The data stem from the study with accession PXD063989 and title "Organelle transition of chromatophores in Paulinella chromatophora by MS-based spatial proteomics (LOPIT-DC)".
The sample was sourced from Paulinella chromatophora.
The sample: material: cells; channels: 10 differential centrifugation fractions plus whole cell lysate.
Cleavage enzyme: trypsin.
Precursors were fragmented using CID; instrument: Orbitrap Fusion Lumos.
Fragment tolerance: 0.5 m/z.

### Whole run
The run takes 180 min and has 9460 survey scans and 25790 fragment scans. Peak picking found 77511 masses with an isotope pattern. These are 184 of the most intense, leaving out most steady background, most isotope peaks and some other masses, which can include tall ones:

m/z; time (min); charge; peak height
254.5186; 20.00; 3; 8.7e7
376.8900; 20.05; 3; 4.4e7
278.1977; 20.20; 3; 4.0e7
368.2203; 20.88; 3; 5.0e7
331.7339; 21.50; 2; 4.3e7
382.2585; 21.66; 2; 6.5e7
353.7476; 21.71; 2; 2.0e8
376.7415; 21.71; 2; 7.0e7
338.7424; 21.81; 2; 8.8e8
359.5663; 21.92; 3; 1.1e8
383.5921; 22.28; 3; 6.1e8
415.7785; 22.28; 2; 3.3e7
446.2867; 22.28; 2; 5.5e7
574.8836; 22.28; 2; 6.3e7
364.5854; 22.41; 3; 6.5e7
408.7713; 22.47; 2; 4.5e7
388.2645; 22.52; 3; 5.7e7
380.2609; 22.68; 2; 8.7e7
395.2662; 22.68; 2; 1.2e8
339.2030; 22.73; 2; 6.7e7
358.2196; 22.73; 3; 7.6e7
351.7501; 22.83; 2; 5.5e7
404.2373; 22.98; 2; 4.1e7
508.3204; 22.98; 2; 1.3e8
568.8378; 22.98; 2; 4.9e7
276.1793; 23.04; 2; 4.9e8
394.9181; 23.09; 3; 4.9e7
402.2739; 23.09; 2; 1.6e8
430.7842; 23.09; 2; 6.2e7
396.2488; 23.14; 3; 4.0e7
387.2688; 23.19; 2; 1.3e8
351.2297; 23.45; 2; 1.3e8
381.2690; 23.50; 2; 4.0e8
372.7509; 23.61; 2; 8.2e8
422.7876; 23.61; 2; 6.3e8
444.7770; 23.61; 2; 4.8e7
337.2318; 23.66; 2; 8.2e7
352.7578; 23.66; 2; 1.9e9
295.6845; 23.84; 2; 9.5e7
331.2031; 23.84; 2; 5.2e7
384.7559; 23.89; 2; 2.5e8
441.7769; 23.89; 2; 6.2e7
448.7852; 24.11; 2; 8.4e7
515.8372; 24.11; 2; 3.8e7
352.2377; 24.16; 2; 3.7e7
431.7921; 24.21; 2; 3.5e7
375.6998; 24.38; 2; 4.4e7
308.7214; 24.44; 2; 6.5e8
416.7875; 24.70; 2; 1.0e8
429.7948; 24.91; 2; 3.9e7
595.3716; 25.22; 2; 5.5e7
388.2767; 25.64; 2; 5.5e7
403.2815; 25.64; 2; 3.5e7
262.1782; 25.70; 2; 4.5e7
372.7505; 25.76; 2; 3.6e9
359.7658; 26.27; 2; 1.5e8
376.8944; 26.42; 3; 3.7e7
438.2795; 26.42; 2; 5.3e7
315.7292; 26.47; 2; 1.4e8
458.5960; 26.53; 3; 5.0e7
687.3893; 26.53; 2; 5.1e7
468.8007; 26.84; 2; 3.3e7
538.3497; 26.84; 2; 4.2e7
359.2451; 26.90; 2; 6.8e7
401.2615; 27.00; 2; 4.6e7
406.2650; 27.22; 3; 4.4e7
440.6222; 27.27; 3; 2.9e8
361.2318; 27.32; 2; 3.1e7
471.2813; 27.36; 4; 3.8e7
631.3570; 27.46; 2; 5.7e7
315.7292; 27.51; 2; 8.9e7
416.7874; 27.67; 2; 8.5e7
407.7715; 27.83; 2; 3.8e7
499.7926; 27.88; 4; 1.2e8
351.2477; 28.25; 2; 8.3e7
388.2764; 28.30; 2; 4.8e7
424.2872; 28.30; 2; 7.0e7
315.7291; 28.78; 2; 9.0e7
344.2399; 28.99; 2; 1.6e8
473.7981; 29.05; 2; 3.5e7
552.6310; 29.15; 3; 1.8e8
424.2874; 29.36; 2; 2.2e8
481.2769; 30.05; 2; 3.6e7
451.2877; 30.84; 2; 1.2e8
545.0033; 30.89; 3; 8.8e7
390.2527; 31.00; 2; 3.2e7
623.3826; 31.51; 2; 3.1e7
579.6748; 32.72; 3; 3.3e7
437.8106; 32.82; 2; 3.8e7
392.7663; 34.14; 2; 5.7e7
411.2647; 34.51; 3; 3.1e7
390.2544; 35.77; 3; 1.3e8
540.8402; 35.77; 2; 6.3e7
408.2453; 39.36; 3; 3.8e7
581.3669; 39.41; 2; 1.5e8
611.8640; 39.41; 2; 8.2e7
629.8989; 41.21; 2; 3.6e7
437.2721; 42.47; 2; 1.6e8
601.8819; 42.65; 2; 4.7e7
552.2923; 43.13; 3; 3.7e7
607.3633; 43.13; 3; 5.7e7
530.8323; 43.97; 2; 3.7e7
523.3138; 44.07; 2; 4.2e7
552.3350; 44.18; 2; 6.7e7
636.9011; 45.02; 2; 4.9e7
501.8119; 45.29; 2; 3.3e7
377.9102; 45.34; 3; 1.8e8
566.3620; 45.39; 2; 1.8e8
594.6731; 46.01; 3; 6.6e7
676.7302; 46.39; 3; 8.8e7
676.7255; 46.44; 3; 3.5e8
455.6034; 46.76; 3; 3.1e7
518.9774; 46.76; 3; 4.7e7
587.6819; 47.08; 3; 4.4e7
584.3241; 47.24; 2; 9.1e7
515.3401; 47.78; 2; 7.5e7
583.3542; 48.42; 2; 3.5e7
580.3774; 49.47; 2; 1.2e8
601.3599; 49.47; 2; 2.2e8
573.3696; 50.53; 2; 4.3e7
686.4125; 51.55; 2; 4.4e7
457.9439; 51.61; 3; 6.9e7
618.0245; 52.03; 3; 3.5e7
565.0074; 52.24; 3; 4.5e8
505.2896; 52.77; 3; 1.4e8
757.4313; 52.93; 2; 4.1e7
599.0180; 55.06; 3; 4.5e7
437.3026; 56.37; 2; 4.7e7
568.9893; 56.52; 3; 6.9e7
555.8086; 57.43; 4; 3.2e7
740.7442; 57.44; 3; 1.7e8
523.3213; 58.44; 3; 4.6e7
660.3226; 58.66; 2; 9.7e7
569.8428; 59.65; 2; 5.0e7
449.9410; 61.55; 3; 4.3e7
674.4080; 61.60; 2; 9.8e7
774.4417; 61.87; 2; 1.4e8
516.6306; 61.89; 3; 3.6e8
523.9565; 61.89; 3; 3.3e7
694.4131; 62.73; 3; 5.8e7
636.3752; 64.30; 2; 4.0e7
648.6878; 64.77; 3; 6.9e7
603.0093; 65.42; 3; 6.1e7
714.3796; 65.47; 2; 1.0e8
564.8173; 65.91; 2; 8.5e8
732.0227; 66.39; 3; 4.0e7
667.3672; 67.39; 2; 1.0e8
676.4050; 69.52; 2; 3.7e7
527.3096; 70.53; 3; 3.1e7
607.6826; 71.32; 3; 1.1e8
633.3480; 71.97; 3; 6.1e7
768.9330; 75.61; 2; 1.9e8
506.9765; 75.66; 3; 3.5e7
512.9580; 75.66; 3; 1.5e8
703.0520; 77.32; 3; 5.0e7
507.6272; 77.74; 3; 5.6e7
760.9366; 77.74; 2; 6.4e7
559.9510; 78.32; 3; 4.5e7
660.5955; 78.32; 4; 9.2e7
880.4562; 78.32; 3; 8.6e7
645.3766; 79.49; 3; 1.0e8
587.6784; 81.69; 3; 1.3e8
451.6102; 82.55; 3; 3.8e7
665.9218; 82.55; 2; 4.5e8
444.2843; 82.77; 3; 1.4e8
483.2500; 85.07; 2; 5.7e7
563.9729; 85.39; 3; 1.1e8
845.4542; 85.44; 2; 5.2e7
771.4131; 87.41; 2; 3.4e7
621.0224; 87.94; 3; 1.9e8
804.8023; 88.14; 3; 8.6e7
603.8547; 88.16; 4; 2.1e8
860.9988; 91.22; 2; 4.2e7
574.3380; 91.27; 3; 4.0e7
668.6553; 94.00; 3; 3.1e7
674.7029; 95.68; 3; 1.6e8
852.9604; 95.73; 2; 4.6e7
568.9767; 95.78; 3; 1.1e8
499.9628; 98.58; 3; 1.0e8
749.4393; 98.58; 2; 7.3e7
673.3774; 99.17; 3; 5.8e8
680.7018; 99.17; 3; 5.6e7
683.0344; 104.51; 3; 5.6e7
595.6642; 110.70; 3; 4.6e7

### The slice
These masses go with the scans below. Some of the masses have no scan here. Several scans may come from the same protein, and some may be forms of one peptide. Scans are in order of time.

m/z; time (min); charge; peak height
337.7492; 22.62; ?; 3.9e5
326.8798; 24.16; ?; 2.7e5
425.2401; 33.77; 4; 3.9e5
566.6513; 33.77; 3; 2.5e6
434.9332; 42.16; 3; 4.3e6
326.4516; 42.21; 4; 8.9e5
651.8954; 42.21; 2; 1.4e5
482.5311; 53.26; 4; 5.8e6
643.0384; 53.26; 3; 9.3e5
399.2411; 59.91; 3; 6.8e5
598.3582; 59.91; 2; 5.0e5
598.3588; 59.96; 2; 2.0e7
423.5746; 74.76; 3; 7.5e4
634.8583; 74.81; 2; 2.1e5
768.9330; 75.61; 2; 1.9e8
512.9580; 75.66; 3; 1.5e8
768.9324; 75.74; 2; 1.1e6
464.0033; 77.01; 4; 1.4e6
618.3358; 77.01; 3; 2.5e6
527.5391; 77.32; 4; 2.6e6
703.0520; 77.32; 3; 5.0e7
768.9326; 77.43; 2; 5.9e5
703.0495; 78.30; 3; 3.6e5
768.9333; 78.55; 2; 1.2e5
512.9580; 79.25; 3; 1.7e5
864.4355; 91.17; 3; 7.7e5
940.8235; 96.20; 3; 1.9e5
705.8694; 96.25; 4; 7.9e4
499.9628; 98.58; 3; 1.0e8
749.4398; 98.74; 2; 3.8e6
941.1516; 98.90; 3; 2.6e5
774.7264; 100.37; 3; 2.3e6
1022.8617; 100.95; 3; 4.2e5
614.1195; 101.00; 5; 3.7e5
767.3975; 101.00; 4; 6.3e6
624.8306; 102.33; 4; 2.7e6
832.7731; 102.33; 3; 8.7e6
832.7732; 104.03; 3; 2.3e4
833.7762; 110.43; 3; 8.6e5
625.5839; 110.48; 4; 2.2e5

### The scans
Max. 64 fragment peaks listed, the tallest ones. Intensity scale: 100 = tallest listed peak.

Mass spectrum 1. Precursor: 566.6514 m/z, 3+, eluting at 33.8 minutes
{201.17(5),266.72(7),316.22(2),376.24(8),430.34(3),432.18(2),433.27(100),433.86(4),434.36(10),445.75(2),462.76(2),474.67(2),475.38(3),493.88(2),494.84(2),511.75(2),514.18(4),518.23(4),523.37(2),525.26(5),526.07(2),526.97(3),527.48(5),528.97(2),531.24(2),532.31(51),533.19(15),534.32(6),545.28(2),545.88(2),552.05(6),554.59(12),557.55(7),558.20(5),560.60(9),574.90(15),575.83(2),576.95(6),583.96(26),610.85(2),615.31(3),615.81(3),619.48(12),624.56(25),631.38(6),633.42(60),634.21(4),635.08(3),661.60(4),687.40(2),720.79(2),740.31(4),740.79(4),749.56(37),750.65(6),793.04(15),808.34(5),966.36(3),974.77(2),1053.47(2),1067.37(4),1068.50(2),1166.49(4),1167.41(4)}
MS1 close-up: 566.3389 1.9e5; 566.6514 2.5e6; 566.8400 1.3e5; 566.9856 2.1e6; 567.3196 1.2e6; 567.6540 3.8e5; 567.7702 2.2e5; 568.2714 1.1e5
Top hit: LSGGDQLHTGTVVGK[TMT6plex] - 0.99
From: Ribulose bisphosphate carboxylase large chain (rbcL, A5CKB9, Paulinella chromatophora)
Fragment ions: y(1) (376.24); y(2) (433.27); y(3) (532.31); y(3)²⁺ (266.72); y(4) (631.38); y(4)²⁺ (316.22); y(7)²⁺ (445.75); y(13)²⁺ (749.56); y(14)²⁺ (793.04); b(2) (201.17); b(6) (558.20); b(8) (808.34); b(10) (966.36); b(11) (1067.37); b(12) (1166.49); b(12)²⁺ (583.96); b(13)²⁺ (633.42); b(12)-H2O²⁺ (574.90); b(13)-H2O²⁺ (624.56); precursor-H2O³⁺ (560.60); y(3) 13C (533.19); b(11) 13C (1068.50)

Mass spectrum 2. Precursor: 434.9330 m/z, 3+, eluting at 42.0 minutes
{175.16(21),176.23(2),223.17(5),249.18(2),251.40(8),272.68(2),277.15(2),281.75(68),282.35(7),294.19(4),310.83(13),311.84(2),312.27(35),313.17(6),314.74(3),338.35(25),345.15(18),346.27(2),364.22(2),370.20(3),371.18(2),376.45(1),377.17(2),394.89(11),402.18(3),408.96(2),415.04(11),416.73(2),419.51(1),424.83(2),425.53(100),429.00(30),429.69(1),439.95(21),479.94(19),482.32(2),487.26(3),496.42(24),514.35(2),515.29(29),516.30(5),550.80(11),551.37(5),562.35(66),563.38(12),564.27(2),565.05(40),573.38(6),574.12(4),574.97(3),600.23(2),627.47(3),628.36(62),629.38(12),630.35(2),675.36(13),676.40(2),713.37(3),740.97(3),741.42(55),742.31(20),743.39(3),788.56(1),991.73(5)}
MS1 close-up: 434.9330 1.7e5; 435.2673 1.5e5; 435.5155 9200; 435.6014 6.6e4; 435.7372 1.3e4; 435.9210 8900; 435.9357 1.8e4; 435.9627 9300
Top hit: [TMT6plex]-N[Deamidated]GILLHIHR - 0.99
From: Ribulose bisphosphate carboxylase large chain (rbcL, A5CKB9, Paulinella chromatophora)
Fragment ions: y(1) (175.16); y(2) (312.27); y(4) (562.35); y(4)²⁺ (281.75); y(5) (675.36); y(5)²⁺ (338.35); y(6)²⁺ (394.89); y(8)²⁺ (479.94); b(1) (345.15); b(2) (402.18); b(3) (515.29); b(4) (628.36); b(4)²⁺ (314.74); b(5) (741.42); b(6)²⁺ (439.95); b(7) (991.73); b(7)²⁺ (496.42); b(8)²⁺ (565.05); y(2)-H2O (294.19); precursor-H2O³⁺ (429.00); b(3) 13C (516.30); y(4) 13C (563.38); b(4) 13C (629.38); y(5) 13C (676.40); b(5) 13C (742.31)

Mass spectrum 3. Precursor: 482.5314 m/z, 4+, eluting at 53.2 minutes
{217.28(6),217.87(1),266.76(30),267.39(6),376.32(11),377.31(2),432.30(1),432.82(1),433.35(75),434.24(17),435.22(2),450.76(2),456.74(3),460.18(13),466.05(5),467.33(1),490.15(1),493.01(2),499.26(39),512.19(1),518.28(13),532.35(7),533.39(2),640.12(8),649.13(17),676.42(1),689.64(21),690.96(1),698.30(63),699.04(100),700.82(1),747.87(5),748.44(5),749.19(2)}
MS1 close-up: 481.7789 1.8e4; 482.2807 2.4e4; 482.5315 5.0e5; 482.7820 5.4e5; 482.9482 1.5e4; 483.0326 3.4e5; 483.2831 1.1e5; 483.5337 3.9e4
Relative to scan 1, the neutral mass is about 229.16 Da heavier. Recurring here: scan 1's y(1), y(2), y(3) and y(3)²⁺. Shifted by that mass, divided by the ion's charge: scan 1's b(12)²⁺ to 698.30, b(13)²⁺ to 747.87.
Top hit: [TMT6plex]-LSGGDQLHTGTVVGK[TMT6plex] - 0.90
From: Ribulose bisphosphate carboxylase large chain (rbcL, A5CKB9, Paulinella chromatophora)
Fragment ions: y(1) (376.32); y(2) (433.35); y(2)²⁺ (217.28); y(3) (532.35); y(3)²⁺ (266.76); b(11)²⁺ (649.13); b(12)²⁺ (698.30); b(13)²⁺ (747.87); b(11)-H2O²⁺ (640.12); b(12)-H2O²⁺ (689.64); y(1) 13C (377.31); y(2) 13C (434.24); y(3) 13C (533.39)

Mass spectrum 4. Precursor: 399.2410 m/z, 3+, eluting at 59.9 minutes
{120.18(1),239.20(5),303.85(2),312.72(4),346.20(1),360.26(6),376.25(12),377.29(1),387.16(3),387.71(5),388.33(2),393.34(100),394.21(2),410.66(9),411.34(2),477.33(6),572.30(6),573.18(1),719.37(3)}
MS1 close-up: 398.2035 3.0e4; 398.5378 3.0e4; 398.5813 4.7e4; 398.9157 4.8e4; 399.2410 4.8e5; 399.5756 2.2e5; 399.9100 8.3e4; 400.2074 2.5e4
Top hit: [TMT6plex]-GGLDFTK[TMT6plex] - 0.95
From: Ribulose bisphosphate carboxylase large chain (rbcL, A5CKB9, Paulinella chromatophora)
Fragment ions: y(1) (376.25); y(2) (477.33); y(2)²⁺ (239.20); y(3)²⁺ (312.72); b(4) (572.30); b(5) (719.37); b(5)²⁺ (360.26); b(6)²⁺ (410.66); precursor-H2O³⁺ (393.34); y(1) 13C (377.29); b(4) 13C (573.18)

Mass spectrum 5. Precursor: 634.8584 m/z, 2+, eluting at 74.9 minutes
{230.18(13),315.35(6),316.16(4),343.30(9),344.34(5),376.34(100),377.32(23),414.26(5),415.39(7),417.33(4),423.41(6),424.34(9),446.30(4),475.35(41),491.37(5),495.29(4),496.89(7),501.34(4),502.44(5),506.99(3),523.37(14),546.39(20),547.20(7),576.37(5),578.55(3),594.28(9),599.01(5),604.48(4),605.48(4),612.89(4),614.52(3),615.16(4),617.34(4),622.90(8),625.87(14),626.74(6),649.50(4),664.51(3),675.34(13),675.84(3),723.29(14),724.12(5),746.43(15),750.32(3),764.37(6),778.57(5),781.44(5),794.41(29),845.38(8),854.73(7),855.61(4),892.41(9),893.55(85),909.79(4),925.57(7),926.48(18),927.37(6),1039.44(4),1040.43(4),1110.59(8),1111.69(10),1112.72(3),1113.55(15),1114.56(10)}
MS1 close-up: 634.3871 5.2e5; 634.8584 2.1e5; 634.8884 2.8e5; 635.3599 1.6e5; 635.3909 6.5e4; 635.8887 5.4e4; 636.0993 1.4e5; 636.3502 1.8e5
Top hit: FEFVAEAVK[TMT6plex] - 0.99
From: Ribulose bisphosphate carboxylase large chain (rbcL, A5CKB9, Paulinella chromatophora)
Fragment ions: y(1) (376.34); y(2) (475.35); y(3) (546.39); y(4) (675.34); y(5) (746.43); y(7)²⁺ (496.89); b(3) (424.34); b(4) (523.37); b(5) (594.28); b(6) (723.29); b(7) (794.41); b(8) (893.55); b(5)-H2O (576.37); a(4) (495.29); precursor-H2O²⁺ (625.87); y(1) 13C (377.32); y(3) 13C (547.20); b(6) 13C (724.12)

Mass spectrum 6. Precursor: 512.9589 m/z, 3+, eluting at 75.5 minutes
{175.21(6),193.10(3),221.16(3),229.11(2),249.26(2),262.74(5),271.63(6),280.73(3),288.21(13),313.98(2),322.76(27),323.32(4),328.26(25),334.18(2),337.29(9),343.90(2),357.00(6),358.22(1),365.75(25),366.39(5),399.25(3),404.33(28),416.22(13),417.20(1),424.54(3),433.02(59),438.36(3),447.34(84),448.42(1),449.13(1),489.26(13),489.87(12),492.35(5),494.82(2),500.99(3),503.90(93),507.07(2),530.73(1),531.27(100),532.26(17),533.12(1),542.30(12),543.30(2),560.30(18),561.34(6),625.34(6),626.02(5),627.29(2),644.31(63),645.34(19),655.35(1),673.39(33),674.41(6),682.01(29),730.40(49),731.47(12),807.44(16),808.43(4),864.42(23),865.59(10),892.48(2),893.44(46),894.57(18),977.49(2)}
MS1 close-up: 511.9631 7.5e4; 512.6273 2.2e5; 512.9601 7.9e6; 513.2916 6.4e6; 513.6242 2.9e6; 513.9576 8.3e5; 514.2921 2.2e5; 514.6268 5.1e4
Top hit: [TMT6plex]-QTTLGYIDQLR - 0.99
From: Ribulose bisphosphate carboxylase large chain (rbcL, A5CKB9, Paulinella chromatophora)
Fragment ions: y(1) (175.21); y(2) (288.21); y(3) (416.22); y(4) (531.27); y(5) (644.31); y(5)²⁺ (322.76); y(6) (807.44); y(6)²⁺ (404.33); y(7) (864.42); y(7)²⁺ (433.02); y(8) (977.49); y(8)²⁺ (489.26); b(3) (560.30); b(4) (673.39); b(4)²⁺ (337.29); b(5) (730.40); b(5)²⁺ (365.75); b(6) (893.44); b(6)²⁺ (447.34); b(7)²⁺ (503.90); b(9)²⁺ (625.34); b(10)²⁺ (682.01); y(3)-NH3 (399.25); y(5)-NH3 (627.29); b(3)-H2O (542.30); b(6)-H2O²⁺ (438.36); y(3) 13C (417.20); y(5) 13C (645.34); b(4) 13C (674.41); b(5) 13C (731.47); y(6) 13C (808.43); y(7) 13C (865.59); b(6) 13C (894.57)

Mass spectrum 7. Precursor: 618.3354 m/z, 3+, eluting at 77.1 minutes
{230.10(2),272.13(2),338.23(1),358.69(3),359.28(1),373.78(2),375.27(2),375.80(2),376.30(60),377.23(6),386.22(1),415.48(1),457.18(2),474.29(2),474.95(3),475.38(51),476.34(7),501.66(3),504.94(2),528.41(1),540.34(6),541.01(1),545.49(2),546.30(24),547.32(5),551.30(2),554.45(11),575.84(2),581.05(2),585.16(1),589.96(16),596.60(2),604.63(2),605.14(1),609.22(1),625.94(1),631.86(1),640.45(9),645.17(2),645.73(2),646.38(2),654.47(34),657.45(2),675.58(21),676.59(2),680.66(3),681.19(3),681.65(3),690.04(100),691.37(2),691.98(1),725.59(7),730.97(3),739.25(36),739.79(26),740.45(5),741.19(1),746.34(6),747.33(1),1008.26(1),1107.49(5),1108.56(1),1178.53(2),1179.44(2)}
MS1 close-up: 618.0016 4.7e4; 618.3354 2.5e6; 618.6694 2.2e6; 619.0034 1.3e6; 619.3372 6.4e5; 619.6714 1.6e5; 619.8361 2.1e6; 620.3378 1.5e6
Against scan 5, this peptide measures about 584.28 Da heavier. The peaks in common include scan 5's y(1), y(2), y(3), y(4) and y(5). Shifted by that mass: scan 5's b(4) to 1107.49 (b(8) here), b(5) to 1178.53 (b(9) here).
Top hit: WQNRFEFVAEAVK[TMT6plex] - 0.99
From: Ribulose bisphosphate carboxylase large chain (rbcL, A5CKB9, Paulinella chromatophora)
Fragment ions: y(1) (376.30); y(2) (475.38); y(3) (546.30); y(4) (675.58); y(5) (746.34); y(5)²⁺ (373.78); b(8) (1107.49); b(8)²⁺ (554.45); b(9) (1178.53); b(9)²⁺ (589.96); b(10)²⁺ (654.47); b(11)²⁺ (690.04); b(12)²⁺ (739.25); y(1) 13C (377.23); y(2) 13C (476.34); y(3) 13C (547.32); y(4) 13C (676.59); y(5) 13C (747.33); b(8) 13C (1108.56); b(9) 13C (1179.44)

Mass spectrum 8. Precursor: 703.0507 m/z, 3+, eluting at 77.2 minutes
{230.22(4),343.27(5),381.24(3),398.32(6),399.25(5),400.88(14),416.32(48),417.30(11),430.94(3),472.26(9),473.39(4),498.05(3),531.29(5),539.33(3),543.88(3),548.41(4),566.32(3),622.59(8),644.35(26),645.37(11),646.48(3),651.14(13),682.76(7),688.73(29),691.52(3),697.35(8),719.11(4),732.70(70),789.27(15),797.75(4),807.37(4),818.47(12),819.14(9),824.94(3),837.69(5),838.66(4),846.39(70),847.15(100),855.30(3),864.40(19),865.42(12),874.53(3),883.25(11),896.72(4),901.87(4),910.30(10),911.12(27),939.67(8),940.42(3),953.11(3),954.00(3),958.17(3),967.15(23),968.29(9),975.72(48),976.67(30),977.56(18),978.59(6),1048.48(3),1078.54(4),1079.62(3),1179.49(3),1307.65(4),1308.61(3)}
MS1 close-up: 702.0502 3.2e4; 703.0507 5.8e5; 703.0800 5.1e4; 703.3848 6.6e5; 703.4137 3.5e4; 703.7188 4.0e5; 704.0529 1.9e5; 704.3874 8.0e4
Relative to scan 6, the neutral mass is about 570.28 Da heavier. Shared peaks include scan 6's y(3), y(4), y(6) and y(7). Moved by the same mass, divided by the ion's charge: scan 6's b(4)²⁺ to 622.59 (b(9)²⁺ here), b(5)²⁺ to 651.14 (b(10)²⁺ here), b(7)²⁺ to 789.27 (b(12)²⁺ here), b(9)²⁺ to 910.30 (b(14)²⁺ here), b(10)²⁺ to 967.15 (b(15)²⁺ here).
Top hit: [TMT6plex]-LEGDRQTTLGYIDQLR - 0.99
From: Ribulose bisphosphate carboxylase large chain (rbcL, A5CKB9, Paulinella chromatophora)
Fragment ions: y(3) (416.32); y(4) (531.29); y(6) (807.37); y(7) (864.40); y(9) (1078.54); y(10) (1179.49); y(11) (1307.65); y(14)²⁺ (818.47); y(15)²⁺ (883.25); b(1) (343.27); b(2) (472.26); b(5)²⁺ (400.88); b(9)²⁺ (622.59); b(10)²⁺ (651.14); b(12)²⁺ (789.27); b(13)²⁺ (846.39); b(14)²⁺ (910.30); b(15)²⁺ (967.15); y(3)-H2O (398.32); y(5) or b(4) (644.35); y(12)²⁺ or b(11)²⁺ (732.70); precursor-H2O³⁺ (697.35); y(3) 13C (417.30); y(7) 13C (865.42); y(11) 13C (1308.61)

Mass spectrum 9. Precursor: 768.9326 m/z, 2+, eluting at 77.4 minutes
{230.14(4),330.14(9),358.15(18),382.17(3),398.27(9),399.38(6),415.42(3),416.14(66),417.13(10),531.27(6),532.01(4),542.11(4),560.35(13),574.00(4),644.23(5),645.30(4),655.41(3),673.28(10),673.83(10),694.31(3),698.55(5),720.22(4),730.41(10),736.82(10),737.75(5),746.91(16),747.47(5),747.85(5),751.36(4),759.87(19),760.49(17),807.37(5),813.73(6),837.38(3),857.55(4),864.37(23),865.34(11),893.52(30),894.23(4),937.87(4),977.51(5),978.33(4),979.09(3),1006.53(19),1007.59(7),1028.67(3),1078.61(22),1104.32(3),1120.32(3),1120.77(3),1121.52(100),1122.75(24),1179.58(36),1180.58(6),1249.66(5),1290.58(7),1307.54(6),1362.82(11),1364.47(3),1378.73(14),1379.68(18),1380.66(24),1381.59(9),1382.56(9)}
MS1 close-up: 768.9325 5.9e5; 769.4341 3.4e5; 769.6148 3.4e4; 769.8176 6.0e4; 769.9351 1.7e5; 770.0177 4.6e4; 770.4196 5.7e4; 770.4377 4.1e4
The same neutral mass as scan 6, in a different charge state, but 2 min later. The peaks in common include scan 6's b(5), b(6), y(3), y(4), y(5), y(6), y(7) and y(8).
Top hit: [TMT6plex]-QTTLGYIDQLR - 0.99
From: Ribulose bisphosphate carboxylase large chain (rbcL, A5CKB9, Paulinella chromatophora)
Fragment ions: y(3) (416.14); y(4) (531.27); y(5) (644.23); y(6) (807.37); y(7) (864.37); y(8) (977.51); y(9) (1078.61); y(10) (1179.58); b(1) (358.15); b(3) (560.35); b(4) (673.28); b(5) (730.41); b(6) (893.52); b(7) (1006.53); b(8) (1121.52); b(9) (1249.66); b(10) (1362.82); y(3)-H2O (398.27); b(4)-H2O (655.41); a(1) (330.14); precursor-H2O²⁺ (759.87); y(3) 13C (417.13); y(7) 13C (865.34); y(8) 13C (978.33); b(7) 13C (1007.59); y(10) 13C (1180.58)

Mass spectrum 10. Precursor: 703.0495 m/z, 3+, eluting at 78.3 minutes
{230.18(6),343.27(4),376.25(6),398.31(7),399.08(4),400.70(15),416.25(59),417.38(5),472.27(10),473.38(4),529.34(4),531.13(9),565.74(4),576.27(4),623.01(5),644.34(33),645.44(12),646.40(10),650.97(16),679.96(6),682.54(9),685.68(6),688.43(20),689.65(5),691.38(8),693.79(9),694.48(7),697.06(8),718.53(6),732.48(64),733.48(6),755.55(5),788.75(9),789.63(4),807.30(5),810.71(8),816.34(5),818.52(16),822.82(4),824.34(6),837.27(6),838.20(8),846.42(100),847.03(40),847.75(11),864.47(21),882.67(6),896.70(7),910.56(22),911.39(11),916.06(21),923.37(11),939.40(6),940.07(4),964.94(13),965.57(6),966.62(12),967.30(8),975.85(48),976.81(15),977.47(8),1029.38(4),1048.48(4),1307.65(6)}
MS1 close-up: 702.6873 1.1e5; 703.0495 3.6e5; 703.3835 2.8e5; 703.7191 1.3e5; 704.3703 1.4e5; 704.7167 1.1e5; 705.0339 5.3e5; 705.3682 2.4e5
Same precursor as scan 8. The peaks in common include that scan's b(10)²⁺, b(13)²⁺, b(15)²⁺, y(3), y(6), y(7), y(11) and y(14)²⁺.
Top hit: [TMT6plex]-LEGDRQTTLGYIDQLR - 0.99
From: Ribulose bisphosphate carboxylase large chain (rbcL, A5CKB9, Paulinella chromatophora)
Fragment ions: y(3) (416.25); y(6) (807.30); y(7) (864.47); y(8) (977.47); y(11) (1307.65); y(14)²⁺ (818.52); b(1) (343.27); b(2) (472.27); b(3) (529.34); b(5)²⁺ (400.70); b(8)²⁺ (565.74); b(10)²⁺ (650.97); b(12)²⁺ (788.75); b(13)²⁺ (846.42); b(15)²⁺ (967.30); y(3)-H2O (398.31); y(5) or b(4) (644.34); y(12)²⁺ or b(11)²⁺ (732.48); b(14)²⁺ or b(6)-H2O (910.56); y(3) 13C (417.38); b(2) 13C (473.38)

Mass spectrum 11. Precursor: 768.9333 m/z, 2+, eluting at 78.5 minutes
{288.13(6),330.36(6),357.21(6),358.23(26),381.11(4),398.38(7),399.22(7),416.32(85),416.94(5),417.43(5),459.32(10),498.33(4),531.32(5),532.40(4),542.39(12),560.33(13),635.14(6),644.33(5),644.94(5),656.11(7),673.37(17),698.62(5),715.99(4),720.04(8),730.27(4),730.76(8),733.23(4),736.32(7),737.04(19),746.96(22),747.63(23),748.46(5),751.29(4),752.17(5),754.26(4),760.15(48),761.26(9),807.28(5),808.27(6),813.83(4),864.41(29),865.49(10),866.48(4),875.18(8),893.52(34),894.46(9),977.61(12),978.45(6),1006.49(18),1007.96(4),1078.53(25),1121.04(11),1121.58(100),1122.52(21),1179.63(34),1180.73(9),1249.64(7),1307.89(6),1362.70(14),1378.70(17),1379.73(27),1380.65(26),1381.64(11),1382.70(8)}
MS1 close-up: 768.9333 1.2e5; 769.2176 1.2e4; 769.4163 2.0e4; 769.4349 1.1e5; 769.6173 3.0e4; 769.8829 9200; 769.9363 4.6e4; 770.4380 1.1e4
The same precursor as scan 9. Recurring here: that scan's y(3), y(4), y(5), y(6), y(7), y(8), y(9) and y(10).
Top hit: [TMT6plex]-QTTLGYIDQLR - 0.99
From: Ribulose bisphosphate carboxylase large chain (rbcL, A5CKB9, Paulinella chromatophora)
Fragment ions: y(2) (288.13); y(3) (416.32); y(4) (531.32); y(5) (644.33); y(6) (807.28); y(7) (864.41); y(8) (977.61); y(9) (1078.53); y(10) (1179.63); b(1) (358.23); b(2) (459.32); b(3) (560.33); b(4) (673.37); b(5) (730.27); b(6) (893.52); b(7) (1006.49); b(8) (1121.58); b(9) (1249.64); b(10) (1362.70); y(3)-NH3 (399.22); b(3)-H2O (542.39); a(1) (330.36); precursor-H2O²⁺ (760.15); y(7) 13C (865.49); b(6) 13C (894.46); y(8) 13C (978.45); b(8) 13C (1122.52); y(10) 13C (1180.73)

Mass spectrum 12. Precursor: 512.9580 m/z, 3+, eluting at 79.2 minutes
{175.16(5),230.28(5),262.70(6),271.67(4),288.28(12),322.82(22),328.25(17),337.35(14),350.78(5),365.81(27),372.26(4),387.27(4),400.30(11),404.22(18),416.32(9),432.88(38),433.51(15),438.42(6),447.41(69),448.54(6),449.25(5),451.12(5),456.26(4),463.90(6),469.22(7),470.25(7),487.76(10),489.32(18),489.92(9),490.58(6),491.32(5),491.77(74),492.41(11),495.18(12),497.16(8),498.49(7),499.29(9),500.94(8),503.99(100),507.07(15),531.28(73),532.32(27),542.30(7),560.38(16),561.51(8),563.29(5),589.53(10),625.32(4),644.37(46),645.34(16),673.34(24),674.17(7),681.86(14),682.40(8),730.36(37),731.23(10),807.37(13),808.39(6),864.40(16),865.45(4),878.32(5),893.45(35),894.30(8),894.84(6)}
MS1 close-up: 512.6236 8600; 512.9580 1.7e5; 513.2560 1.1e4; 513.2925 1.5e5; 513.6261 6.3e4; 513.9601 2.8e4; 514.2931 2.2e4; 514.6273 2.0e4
Same neutral mass as scan 11, in a different charge state. Recurring here: scan 11's b(5), b(6), y(2), y(3), y(4), y(5), y(6) and y(7).
Top hit: [TMT6plex]-QTTLGYIDQLR - 0.99
From: Ribulose bisphosphate carboxylase large chain (rbcL, A5CKB9, Paulinella chromatophora)
Fragment ions: y(1) (175.16); y(2) (288.28); y(3) (416.32); y(4) (531.28); y(5) (644.37); y(5)²⁺ (322.82); y(6) (807.37); y(6)²⁺ (404.22); y(7) (864.40); y(7)²⁺ (432.88); y(8)²⁺ (489.32); b(3) (560.38); b(4) (673.34); b(4)²⁺ (337.35); b(5) (730.36); b(5)²⁺ (365.81); b(6) (893.45); b(6)²⁺ (447.41); b(7)²⁺ (503.99); b(9)²⁺ (625.32); b(10)²⁺ (681.86); b(3)-H2O (542.30); precursor-H2O³⁺ (507.07); y(5) 13C (645.34); b(4) 13C (674.17); b(5) 13C (731.23); y(6) 13C (808.39); y(7) 13C (865.45); b(6) 13C (894.30)

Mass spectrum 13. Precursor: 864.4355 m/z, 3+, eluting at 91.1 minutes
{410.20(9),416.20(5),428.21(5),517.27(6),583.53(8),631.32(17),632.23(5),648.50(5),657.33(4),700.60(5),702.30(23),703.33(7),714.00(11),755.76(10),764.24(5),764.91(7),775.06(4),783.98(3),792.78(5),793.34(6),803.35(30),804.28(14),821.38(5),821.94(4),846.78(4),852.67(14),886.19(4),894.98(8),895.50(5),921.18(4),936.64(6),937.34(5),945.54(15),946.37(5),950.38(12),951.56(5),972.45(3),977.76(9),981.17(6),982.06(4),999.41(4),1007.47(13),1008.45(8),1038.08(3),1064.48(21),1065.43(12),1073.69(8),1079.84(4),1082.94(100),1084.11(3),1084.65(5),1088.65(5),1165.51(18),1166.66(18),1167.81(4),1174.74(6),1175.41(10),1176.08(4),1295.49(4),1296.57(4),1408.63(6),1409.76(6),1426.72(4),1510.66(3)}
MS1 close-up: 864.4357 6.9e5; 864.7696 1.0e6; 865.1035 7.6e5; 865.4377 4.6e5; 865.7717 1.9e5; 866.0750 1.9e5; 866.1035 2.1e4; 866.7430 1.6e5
Top hit: ELGQPIIM[Oxidation]HDYITGGFTANTGLAR - 0.98
From: Ribulose bisphosphate carboxylase large chain (rbcL, A5CKB9, Paulinella chromatophora)
Fragment ions: y(4) (416.20); y(5) (517.27); y(6) (631.32); y(7) (702.30); y(8) (803.35); y(9) (950.38); y(10) (1007.47); y(11) (1064.48); y(12) (1165.51); y(12)²⁺ (583.53); y(18)²⁺ (977.76); y(20)²⁺ (1082.94); y(22)²⁺ (1175.41); b(4) (428.21); b(11)²⁺ (657.33); b(12) (1426.72); b(12)²⁺ (714.00); b(13)²⁺ (764.24); b(14)²⁺ (792.78); b(16)²⁺ (894.98); b(17)²⁺ (945.54); b(19)²⁺ (1038.08); b(20)²⁺ (1088.65); b(4)-H2O (410.20); b(11)-H2O (1295.49); b(11)-NH3 (1296.57); b(12)-H2O (1408.63); b(13)-NH3 (1510.66); b(13)-NH3²⁺ or b(13)-H2O²⁺ (755.76); y(6) 13C (632.23); y(7) 13C (703.33); y(8) 13C (804.28); y(9) 13C (951.56); y(10) 13C (1008.45); y(11) 13C (1065.43); b(12)-H2O 13C (1409.76)

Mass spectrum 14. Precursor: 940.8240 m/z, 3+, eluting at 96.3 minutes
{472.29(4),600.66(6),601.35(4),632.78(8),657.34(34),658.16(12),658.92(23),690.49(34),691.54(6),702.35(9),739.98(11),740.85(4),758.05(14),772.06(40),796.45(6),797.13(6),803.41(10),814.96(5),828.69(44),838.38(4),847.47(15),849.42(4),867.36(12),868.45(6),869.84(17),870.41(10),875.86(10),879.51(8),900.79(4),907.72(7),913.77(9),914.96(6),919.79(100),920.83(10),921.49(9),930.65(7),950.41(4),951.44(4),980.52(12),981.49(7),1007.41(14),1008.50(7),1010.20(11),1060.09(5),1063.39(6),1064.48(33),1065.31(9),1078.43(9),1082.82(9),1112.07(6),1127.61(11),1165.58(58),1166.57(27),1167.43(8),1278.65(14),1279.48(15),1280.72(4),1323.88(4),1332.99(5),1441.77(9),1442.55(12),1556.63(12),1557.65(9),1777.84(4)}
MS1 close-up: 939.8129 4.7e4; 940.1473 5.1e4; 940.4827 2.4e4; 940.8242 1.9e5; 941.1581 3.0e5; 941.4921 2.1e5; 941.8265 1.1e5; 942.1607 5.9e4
Against scan 13, this peptide measures about 229.17 Da heavier. Recurring here: scan 13's y(7), y(8), y(9), y(10), y(11), y(12) and y(20)²⁺. Moved by the same mass, divided by the ion's charge: scan 13's b(4) to 657.34, b(11)²⁺ to 772.06, b(12)²⁺ to 828.69, b(14)²⁺ to 907.72, b(17)²⁺ to 1060.09.
Top hit: [TMT6plex]-ELGQPIIM[Oxidation]HDYITGGFTANTGLAR - 0.99
From: Ribulose bisphosphate carboxylase large chain (rbcL, A5CKB9, Paulinella chromatophora)
Fragment ions: y(7) (702.35); y(8) (803.41); y(9) (950.41); y(10) (1007.41); y(11) (1064.48); y(12) (1165.58); y(13) (1278.65); y(14) (1441.77); y(15) (1556.63); y(16)²⁺ (847.47); y(20)²⁺ (1082.82); b(2) (472.29); b(4) (657.34); b(6) (867.36); b(7) (980.52); b(8) (1127.61); b(9)²⁺ (632.78); b(10)²⁺ (690.49); b(11)²⁺ (772.06); b(12)²⁺ (828.69); b(14)²⁺ (907.72); b(17)²⁺ (1060.09); b(23)²⁺ (1323.88); y(16)-H2O²⁺ (838.38); b(6)-H2O (849.42); b(13)-H2O²⁺ (869.84); b(4) 13C (658.16); b(6) 13C (868.45); b(7) 13C (981.49); y(10) 13C (1008.50); y(11) 13C (1065.31); y(12) 13C (1166.57); y(15) 13C (1557.65)

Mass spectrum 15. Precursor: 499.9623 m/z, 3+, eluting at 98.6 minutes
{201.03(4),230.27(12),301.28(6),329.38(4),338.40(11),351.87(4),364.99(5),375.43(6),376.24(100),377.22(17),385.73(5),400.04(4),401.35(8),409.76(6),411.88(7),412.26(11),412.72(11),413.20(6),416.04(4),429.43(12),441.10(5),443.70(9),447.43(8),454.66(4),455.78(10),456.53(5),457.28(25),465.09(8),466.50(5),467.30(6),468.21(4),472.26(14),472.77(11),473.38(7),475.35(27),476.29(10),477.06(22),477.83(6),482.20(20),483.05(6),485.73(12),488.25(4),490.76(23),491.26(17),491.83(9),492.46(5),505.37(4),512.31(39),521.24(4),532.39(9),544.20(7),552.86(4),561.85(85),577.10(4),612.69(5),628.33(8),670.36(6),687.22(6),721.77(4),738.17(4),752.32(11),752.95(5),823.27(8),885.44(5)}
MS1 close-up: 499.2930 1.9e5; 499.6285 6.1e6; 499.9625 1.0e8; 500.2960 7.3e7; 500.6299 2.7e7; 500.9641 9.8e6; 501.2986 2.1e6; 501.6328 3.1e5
Against scan 5, this peptide measures about 229.16 Da heavier. Shared peaks include scan 5's y(1) and y(2). Moved by the same mass: that scan's b(4) to 752.32, b(5) to 823.27.
Top hit: [TMT6plex]-FEFVAEAVK[TMT6plex] - 0.99
From: Ribulose bisphosphate carboxylase large chain (rbcL, A5CKB9, Paulinella chromatophora)
Fragment ions: y(1) (376.24); y(2) (475.35); y(4)²⁺ (338.40); b(4) (752.32); b(5) (823.27); b(5)²⁺ (412.26); b(6)²⁺ (477.06); b(7)²⁺ (512.31); y(2)-H2O (457.28); y(2) 13C (476.29)

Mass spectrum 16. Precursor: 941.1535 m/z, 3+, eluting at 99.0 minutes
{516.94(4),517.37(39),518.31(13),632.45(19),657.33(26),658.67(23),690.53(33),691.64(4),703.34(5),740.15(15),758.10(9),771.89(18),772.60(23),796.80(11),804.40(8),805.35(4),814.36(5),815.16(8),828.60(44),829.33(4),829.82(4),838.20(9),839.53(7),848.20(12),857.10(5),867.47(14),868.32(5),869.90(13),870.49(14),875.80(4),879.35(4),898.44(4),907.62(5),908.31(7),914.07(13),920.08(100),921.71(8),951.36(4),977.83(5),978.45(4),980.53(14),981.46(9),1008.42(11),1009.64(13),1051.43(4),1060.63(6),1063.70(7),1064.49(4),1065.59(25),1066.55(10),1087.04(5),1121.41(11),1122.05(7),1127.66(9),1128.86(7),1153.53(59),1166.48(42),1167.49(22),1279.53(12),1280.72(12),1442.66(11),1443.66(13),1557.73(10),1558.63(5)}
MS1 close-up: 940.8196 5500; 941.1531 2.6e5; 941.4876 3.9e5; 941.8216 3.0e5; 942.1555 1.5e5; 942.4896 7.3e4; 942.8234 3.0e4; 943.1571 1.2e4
Against scan 14, the neutral mass is about 0.99 Da heavier. The peaks in common include scan 14's b(4), b(6), b(7), b(8), b(10)²⁺, b(11)²⁺, b(12)²⁺ and b(14)²⁺.
Top hit: [TMT6plex]-ELGQPIIM[Oxidation]HDYITGGFTAN[Deamidated]TGLAR - 0.95
From: Ribulose bisphosphate carboxylase large chain (rbcL, A5CKB9, Paulinella chromatophora)
Fragment ions: y(5) (517.37); y(6) (632.45); y(7) (703.34); y(8) (804.40); y(9) (951.36); y(10) (1008.42); y(11) (1065.59); y(12) (1166.48); y(13) (1279.53); y(14) (1442.66); y(15) (1557.73); y(16)²⁺ (848.20); y(17)²⁺ (921.71); y(18)²⁺ (977.83); b(4) (657.33); b(6) (867.47); b(7) (980.53); b(8) (1127.66); b(10)²⁺ (690.53); b(11)²⁺ (771.89); b(12)²⁺ (828.60); b(14)²⁺ (907.62); b(16)²⁺ (1009.64); b(19)²⁺ (1153.53); b(13)-H2O²⁺ (869.90); b(14)-H2O²⁺ (898.44); y(5) 13C (518.31); y(8) 13C (805.35); b(6) 13C (868.32); b(7) 13C (981.46); y(11) 13C (1066.55); b(8) 13C (1128.86); y(12) 13C (1167.49); y(14) 13C (1443.66); y(15) 13C (1558.63)

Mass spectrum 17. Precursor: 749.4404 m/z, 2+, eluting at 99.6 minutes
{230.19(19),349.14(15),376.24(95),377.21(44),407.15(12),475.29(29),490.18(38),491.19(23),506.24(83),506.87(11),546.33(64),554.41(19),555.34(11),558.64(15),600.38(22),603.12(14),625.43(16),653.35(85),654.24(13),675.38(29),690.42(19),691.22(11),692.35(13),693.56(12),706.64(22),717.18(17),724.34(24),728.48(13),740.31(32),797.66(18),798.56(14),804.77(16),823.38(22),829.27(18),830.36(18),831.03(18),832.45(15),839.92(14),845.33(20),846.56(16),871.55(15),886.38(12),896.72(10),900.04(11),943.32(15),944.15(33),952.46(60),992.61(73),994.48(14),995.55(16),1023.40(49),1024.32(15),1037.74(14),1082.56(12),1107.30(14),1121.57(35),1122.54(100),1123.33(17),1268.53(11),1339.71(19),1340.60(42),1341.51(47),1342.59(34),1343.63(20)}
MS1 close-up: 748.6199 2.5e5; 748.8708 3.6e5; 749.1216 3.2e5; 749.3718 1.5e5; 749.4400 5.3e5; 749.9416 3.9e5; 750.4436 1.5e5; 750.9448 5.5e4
The same neutral mass as scan 15, at another charge. Shared peaks include that scan's b(5), y(1) and y(2).
Top hit: [TMT6plex]-FEFVAEAVK[TMT6plex] - 0.99
From: Ribulose bisphosphate carboxylase large chain (rbcL, A5CKB9, Paulinella chromatophora)
Fragment ions: y(1) (376.24); y(2) (475.29); y(3) (546.33); y(4) (675.38); y(7) (992.61); y(8) (1121.57); b(2) (506.24); b(3) (653.35); b(5) (823.38); b(6) (952.46); b(7) (1023.40); b(8) (1122.54); a(1) (349.14); a(3) (625.43); a(4) (724.34); precursor-H2O²⁺ (740.31); b(3) 13C (654.24); b(7) 13C (1024.32)

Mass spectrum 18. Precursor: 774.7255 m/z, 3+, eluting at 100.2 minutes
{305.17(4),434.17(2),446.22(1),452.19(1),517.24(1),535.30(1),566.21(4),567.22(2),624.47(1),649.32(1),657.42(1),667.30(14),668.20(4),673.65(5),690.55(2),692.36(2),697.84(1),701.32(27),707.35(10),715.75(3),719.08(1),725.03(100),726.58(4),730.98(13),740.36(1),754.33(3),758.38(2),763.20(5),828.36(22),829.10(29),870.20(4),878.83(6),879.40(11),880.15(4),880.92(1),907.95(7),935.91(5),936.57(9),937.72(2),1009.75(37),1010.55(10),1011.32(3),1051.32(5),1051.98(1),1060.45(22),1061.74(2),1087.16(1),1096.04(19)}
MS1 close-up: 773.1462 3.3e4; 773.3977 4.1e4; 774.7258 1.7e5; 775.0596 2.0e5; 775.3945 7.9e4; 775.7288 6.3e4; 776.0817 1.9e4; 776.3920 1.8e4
Relative to scan 14, this peptide measures about 498.30 Da lighter. The peaks in common include scan 14's b(10)²⁺, b(12)²⁺ and b(17)²⁺. Shifted by that mass: scan 14's y(8) to 305.17 (y(3) here), y(11) to 566.21 (y(6) here), y(12) to 667.30 (y(7) here).
Top hit: [TMT6plex]-ELGQPIIM[Oxidation]HDYITGGFTAN - 0.98
From: Ribulose bisphosphate carboxylase large chain (rbcL, A5CKB9, Paulinella chromatophora)
Fragment ions: y(3) (305.17); y(6) (566.21); y(7) (667.30); b(5) (754.33); b(10)²⁺ (690.55); b(12)²⁺ (828.36); b(13)²⁺ (879.40); b(15)²⁺ (935.91); b(16)²⁺ (1009.75); b(17)²⁺ (1060.45); b(18)²⁺ (1096.04); y(7) 13C (668.20)

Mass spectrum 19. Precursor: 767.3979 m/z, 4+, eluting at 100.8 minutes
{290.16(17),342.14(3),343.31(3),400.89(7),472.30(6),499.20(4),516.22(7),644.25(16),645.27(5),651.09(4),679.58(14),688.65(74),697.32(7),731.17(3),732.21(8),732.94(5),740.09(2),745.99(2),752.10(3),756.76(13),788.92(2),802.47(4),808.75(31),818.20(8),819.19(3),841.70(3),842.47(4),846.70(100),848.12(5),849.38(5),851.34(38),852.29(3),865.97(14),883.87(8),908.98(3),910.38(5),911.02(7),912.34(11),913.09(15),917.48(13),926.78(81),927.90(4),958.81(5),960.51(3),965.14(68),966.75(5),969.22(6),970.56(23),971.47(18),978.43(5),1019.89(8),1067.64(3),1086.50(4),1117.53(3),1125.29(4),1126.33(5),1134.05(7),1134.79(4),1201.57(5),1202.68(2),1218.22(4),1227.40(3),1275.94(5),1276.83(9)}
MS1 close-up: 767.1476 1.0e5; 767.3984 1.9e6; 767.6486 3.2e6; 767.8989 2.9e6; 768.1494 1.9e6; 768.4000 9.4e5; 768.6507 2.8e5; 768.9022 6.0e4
Against scan 8, the neutral mass is about 959.43 Da heavier. The peaks in common include that scan's b(2), b(12)²⁺ and b(13)²⁺.
Top hit: [TMT6plex]-LEGDRQTTLGYIDQLRESFVPEDR - 0.99
From: Ribulose bisphosphate carboxylase large chain (rbcL, A5CKB9, Paulinella chromatophora)
Fragment ions: y(2) (290.16); y(4) (516.22); y(7) (849.38); y(8) (978.43); y(11)²⁺ (688.65); y(12)²⁺ (745.99); y(15)²⁺ (912.34); y(16)²⁺ (969.22); y(19)²⁺ (1134.05); y(19)³⁺ (756.76); y(20)³⁺ (808.75); y(22)³⁺ (865.97); b(2) (472.30); b(4) (644.25); b(12)²⁺ (788.92); b(13)²⁺ (846.70); b(20)³⁺ (851.34); b(22)³⁺ (926.78); b(23)³⁺ (965.14); y(4)-NH3 (499.20); y(9)-NH3 (1117.53); b(4) 13C (645.27)

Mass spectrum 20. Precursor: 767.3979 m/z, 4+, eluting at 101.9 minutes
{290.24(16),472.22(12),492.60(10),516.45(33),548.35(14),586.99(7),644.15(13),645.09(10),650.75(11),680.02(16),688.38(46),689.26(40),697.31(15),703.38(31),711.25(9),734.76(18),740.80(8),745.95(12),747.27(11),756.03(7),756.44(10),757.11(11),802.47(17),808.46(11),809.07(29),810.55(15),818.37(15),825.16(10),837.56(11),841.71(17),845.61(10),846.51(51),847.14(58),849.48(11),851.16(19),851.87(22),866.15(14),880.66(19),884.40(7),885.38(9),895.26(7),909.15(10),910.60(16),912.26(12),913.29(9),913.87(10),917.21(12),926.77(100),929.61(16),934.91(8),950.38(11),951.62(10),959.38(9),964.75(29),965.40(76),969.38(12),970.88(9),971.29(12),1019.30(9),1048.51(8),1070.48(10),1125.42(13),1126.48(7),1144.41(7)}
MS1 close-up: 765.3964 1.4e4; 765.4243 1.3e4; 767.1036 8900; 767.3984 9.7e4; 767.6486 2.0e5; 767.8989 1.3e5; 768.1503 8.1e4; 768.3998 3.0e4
The same precursor as scan 19. Shared peaks include scan 19's b(13)²⁺, b(22)³⁺, y(2), y(4), y(7), y(11)²⁺, y(12)²⁺ and y(16)²⁺.
Top hit: [TMT6plex]-LEGDRQTTLGYIDQLRESFVPEDR - 0.99
From: Ribulose bisphosphate carboxylase large chain (rbcL, A5CKB9, Paulinella chromatophora)
Fragment ions: y(2) (290.24); y(4) (516.45); y(7) (849.48); y(11)²⁺ (688.38); y(12)²⁺ (745.95); y(13)²⁺ (802.47); y(14)²⁺ (884.40); y(16)²⁺ (969.38); y(18)²⁺ (1070.48); b(2) (472.22); b(4) (644.15); b(13)²⁺ (846.51); b(16)³⁺ (697.31); b(19)³⁺ (818.37); b(22)³⁺ (926.77); b(13)-H2O²⁺ (837.56); b(14)²⁺ or b(6)-H2O (910.60)

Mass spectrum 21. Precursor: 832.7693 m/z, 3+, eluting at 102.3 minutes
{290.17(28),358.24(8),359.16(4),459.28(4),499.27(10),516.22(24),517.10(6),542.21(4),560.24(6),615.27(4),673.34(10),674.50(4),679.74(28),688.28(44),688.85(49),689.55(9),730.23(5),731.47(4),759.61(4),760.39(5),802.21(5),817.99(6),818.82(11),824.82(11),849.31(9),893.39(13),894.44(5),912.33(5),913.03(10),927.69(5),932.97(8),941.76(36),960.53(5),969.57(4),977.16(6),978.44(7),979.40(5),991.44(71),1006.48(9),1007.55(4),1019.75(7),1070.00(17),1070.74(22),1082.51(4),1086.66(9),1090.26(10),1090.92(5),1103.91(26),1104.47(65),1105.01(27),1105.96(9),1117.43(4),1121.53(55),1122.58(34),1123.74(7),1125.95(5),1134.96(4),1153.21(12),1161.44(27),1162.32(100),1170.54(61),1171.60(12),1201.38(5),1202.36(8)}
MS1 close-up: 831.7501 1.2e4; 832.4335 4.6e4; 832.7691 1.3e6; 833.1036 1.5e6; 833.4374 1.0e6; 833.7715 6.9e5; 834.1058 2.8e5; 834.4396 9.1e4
Compared with scan 19, this peptide measures about 570.28 Da lighter. Shared peaks include that scan's y(2), y(4), y(7), y(8), y(11)²⁺ and y(15)²⁺.
Top hit: [TMT6plex]-QTTLGYIDQLRESFVPEDR - 0.99
From: Ribulose bisphosphate carboxylase large chain (rbcL, A5CKB9, Paulinella chromatophora)
Fragment ions: y(2) (290.17); y(4) (516.22); y(5) (615.27); y(7) (849.31); y(8) (978.44); y(11)²⁺ (688.28); y(15)²⁺ (912.33); y(17)²⁺ (1019.75); y(18)²⁺ (1070.00); b(1) (358.24); b(2) (459.28); b(3) (560.24); b(4) (673.34); b(5) (730.23); b(6) (893.39); b(7) (1006.48); b(8) (1121.53); b(12)²⁺ (824.82); b(14)²⁺ (941.76); b(15)²⁺ (991.44); b(17)²⁺ (1103.91); b(18)²⁺ (1161.44); y(9)-NH3 (1117.43); b(3)-H2O (542.21); b(14)-NH3²⁺ or b(14)-H2O²⁺ (932.97); y(4) 13C (517.10); b(4) 13C (674.50); b(6) 13C (894.44); y(8) 13C (979.40); b(7) 13C (1007.55); b(8) 13C (1122.58)

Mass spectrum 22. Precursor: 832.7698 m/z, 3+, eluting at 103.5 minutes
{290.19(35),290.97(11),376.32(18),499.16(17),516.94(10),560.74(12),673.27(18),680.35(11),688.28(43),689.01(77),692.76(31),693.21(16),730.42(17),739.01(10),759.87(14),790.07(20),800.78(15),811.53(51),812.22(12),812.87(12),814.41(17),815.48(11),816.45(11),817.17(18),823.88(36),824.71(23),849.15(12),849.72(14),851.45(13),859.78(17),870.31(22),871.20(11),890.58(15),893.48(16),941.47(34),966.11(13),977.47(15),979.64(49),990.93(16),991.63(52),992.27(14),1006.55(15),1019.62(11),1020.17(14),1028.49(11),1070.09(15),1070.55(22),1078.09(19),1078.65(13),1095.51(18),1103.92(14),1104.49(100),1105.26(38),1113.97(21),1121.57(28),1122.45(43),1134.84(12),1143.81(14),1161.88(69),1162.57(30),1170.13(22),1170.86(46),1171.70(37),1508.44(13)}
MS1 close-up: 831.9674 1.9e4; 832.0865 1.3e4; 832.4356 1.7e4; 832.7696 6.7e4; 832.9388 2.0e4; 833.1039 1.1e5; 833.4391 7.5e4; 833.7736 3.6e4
Same precursor as scan 21. Recurring here: scan 21's b(14)²⁺, b(17)²⁺, b(18)²⁺, y(2), y(7), y(11)²⁺, y(17)²⁺ and y(18)²⁺.
Top hit: [TMT6plex]-QTTLGYIDQLRESFVPEDR - 0.99
From: Ribulose bisphosphate carboxylase large chain (rbcL, A5CKB9, Paulinella chromatophora)
Fragment ions: y(2) (290.19); y(7) (849.15); y(11)²⁺ (688.28); y(17)²⁺ (1019.62); y(18)²⁺ (1070.09); b(5) (730.42); b(6) (893.48); b(7) (1006.55); b(8) (1121.57); b(11)²⁺ (759.87); b(14)²⁺ (941.47); b(15)²⁺ (990.93); b(17)²⁺ (1103.92); b(18)²⁺ (1161.88); y(4)-NH3 (499.16)

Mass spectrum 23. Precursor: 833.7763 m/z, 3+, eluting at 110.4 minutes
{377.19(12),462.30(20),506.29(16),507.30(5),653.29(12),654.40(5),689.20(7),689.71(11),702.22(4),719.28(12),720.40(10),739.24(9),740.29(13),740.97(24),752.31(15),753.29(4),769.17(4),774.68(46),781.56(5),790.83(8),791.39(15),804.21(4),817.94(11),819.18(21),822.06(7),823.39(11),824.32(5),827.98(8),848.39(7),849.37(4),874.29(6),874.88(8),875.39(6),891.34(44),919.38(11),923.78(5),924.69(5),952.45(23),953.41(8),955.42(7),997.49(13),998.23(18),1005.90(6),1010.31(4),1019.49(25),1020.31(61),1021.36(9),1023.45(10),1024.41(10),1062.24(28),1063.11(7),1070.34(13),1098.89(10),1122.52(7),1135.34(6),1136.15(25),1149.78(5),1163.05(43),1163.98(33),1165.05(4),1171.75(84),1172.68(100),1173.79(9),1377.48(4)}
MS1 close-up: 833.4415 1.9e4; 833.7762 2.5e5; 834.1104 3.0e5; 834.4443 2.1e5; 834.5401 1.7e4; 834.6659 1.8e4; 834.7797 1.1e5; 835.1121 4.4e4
Relative to scan 17, the neutral mass is about 1001.44 Da heavier. Recurring here: scan 17's b(2), b(3), b(5), b(6), b(7) and b(8).
Top hit: [TMT6plex]-FEFVAEAVK[TMT6plex]TAEQETGER - 0.99
From: Ribulose bisphosphate carboxylase large chain (rbcL, A5CKB9, Paulinella chromatophora)
Fragment ions: y(4) (462.30); y(6) (719.28); y(7) (848.39); y(8) (919.38); y(9) (1020.31); y(10)²⁺ (689.71); y(11)²⁺ (739.24); y(12)²⁺ (774.68); y(14)²⁺ (874.88); y(16)²⁺ (997.49); y(17)²⁺ (1062.24); b(1) (377.19); b(2) (506.29); b(3) (653.29); b(4) (752.31); b(5) (823.39); b(6) (952.45); b(7) (1023.45); b(8) (1122.52); b(9)²⁺ (740.29); b(10)²⁺ (791.39); b(12)²⁺ (891.34); b(14)²⁺ (1019.49); b(15)²⁺ (1070.34); b(16)²⁺ (1098.89); b(17)²⁺ (1163.05); y(6)-NH3 (702.22); b(11)-NH3²⁺ or b(11)-H2O²⁺ (817.94); b(2) 13C (507.30); b(3) 13C (654.40); b(4) 13C (753.29); b(5) 13C (824.32); y(7) 13C (849.37); b(6) 13C (953.41); y(9) 13C (1021.36)

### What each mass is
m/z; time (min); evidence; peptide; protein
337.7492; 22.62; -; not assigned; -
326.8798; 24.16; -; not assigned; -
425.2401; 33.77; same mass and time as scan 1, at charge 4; LSGGDQLHTGTVVGK[TMT6plex]; rbcL
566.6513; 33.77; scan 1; LSGGDQLHTGTVVGK[TMT6plex]; rbcL
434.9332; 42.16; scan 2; [TMT6plex]-N[Deamidated]GILLHIHR; rbcL
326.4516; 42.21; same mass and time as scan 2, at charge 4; [TMT6plex]-N[Deamidated]GILLHIHR; rbcL
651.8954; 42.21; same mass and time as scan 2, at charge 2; [TMT6plex]-N[Deamidated]GILLHIHR; rbcL
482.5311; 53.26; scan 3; [TMT6plex]-LSGGDQLHTGTVVGK[TMT6plex]; rbcL
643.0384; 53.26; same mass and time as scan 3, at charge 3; [TMT6plex]-LSGGDQLHTGTVVGK[TMT6plex]; rbcL
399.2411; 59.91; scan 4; [TMT6plex]-GGLDFTK[TMT6plex]; rbcL
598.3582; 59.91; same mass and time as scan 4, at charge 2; [TMT6plex]-GGLDFTK[TMT6plex]; rbcL
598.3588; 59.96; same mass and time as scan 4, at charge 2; [TMT6plex]-GGLDFTK[TMT6plex]; rbcL
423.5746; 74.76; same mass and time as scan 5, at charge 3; FEFVAEAVK[TMT6plex]; rbcL
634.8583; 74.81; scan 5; FEFVAEAVK[TMT6plex]; rbcL
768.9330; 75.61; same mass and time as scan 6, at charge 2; [TMT6plex]-QTTLGYIDQLR; rbcL
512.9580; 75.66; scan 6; [TMT6plex]-QTTLGYIDQLR; rbcL
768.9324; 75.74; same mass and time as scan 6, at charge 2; [TMT6plex]-QTTLGYIDQLR; rbcL
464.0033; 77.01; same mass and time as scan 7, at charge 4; WQNRFEFVAEAVK[TMT6plex]; rbcL
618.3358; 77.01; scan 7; WQNRFEFVAEAVK[TMT6plex]; rbcL
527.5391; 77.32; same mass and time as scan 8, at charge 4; [TMT6plex]-LEGDRQTTLGYIDQLR; rbcL
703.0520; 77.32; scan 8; [TMT6plex]-LEGDRQTTLGYIDQLR; rbcL
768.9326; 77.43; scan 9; [TMT6plex]-QTTLGYIDQLR; rbcL
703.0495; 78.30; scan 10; [TMT6plex]-LEGDRQTTLGYIDQLR; rbcL
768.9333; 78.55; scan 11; [TMT6plex]-QTTLGYIDQLR; rbcL
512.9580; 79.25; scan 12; [TMT6plex]-QTTLGYIDQLR; rbcL
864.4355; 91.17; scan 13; ELGQPIIM[Oxidation]HDYITGGFTANTGLAR; rbcL
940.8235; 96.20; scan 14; [TMT6plex]-ELGQPIIM[Oxidation]HDYITGGFTANTGLAR; rbcL
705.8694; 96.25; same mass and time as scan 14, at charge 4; [TMT6plex]-ELGQPIIM[Oxidation]HDYITGGFTANTGLAR; rbcL
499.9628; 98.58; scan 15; [TMT6plex]-FEFVAEAVK[TMT6plex]; rbcL
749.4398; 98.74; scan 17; [TMT6plex]-FEFVAEAVK[TMT6plex]; rbcL
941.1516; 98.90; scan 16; [TMT6plex]-ELGQPIIM[Oxidation]HDYITGGFTAN[Deamidated]TGLAR; rbcL
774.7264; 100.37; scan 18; [TMT6plex]-ELGQPIIM[Oxidation]HDYITGGFTAN; rbcL
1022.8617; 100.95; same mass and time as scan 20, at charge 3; [TMT6plex]-LEGDRQTTLGYIDQLRESFVPEDR; rbcL
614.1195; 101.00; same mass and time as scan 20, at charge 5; [TMT6plex]-LEGDRQTTLGYIDQLRESFVPEDR; rbcL
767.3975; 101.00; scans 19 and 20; [TMT6plex]-LEGDRQTTLGYIDQLRESFVPEDR; rbcL
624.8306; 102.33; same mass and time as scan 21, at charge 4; [TMT6plex]-QTTLGYIDQLRESFVPEDR; rbcL
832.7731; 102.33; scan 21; [TMT6plex]-QTTLGYIDQLRESFVPEDR; rbcL
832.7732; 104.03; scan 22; [TMT6plex]-QTTLGYIDQLRESFVPEDR; rbcL
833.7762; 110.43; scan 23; [TMT6plex]-FEFVAEAVK[TMT6plex]TAEQETGER; rbcL
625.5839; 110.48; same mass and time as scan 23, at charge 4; [TMT6plex]-FEFVAEAVK[TMT6plex]TAEQETGER; rbcL

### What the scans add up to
- Scans 1, 2, 3, 4, 5, 6, 7, 8, 9, 10, 11, 12, 13, 14, 15, 16, 17, 18, 19, 20, 21, 22 and 23: 12 peptides of Ribulose bisphosphate carboxylase large chain (rbcL, A5CKB9, Paulinella chromatophora). These scans cover residues 187-193, 206-227, 251-274, 279-287 and 312-350 of its 469 residues.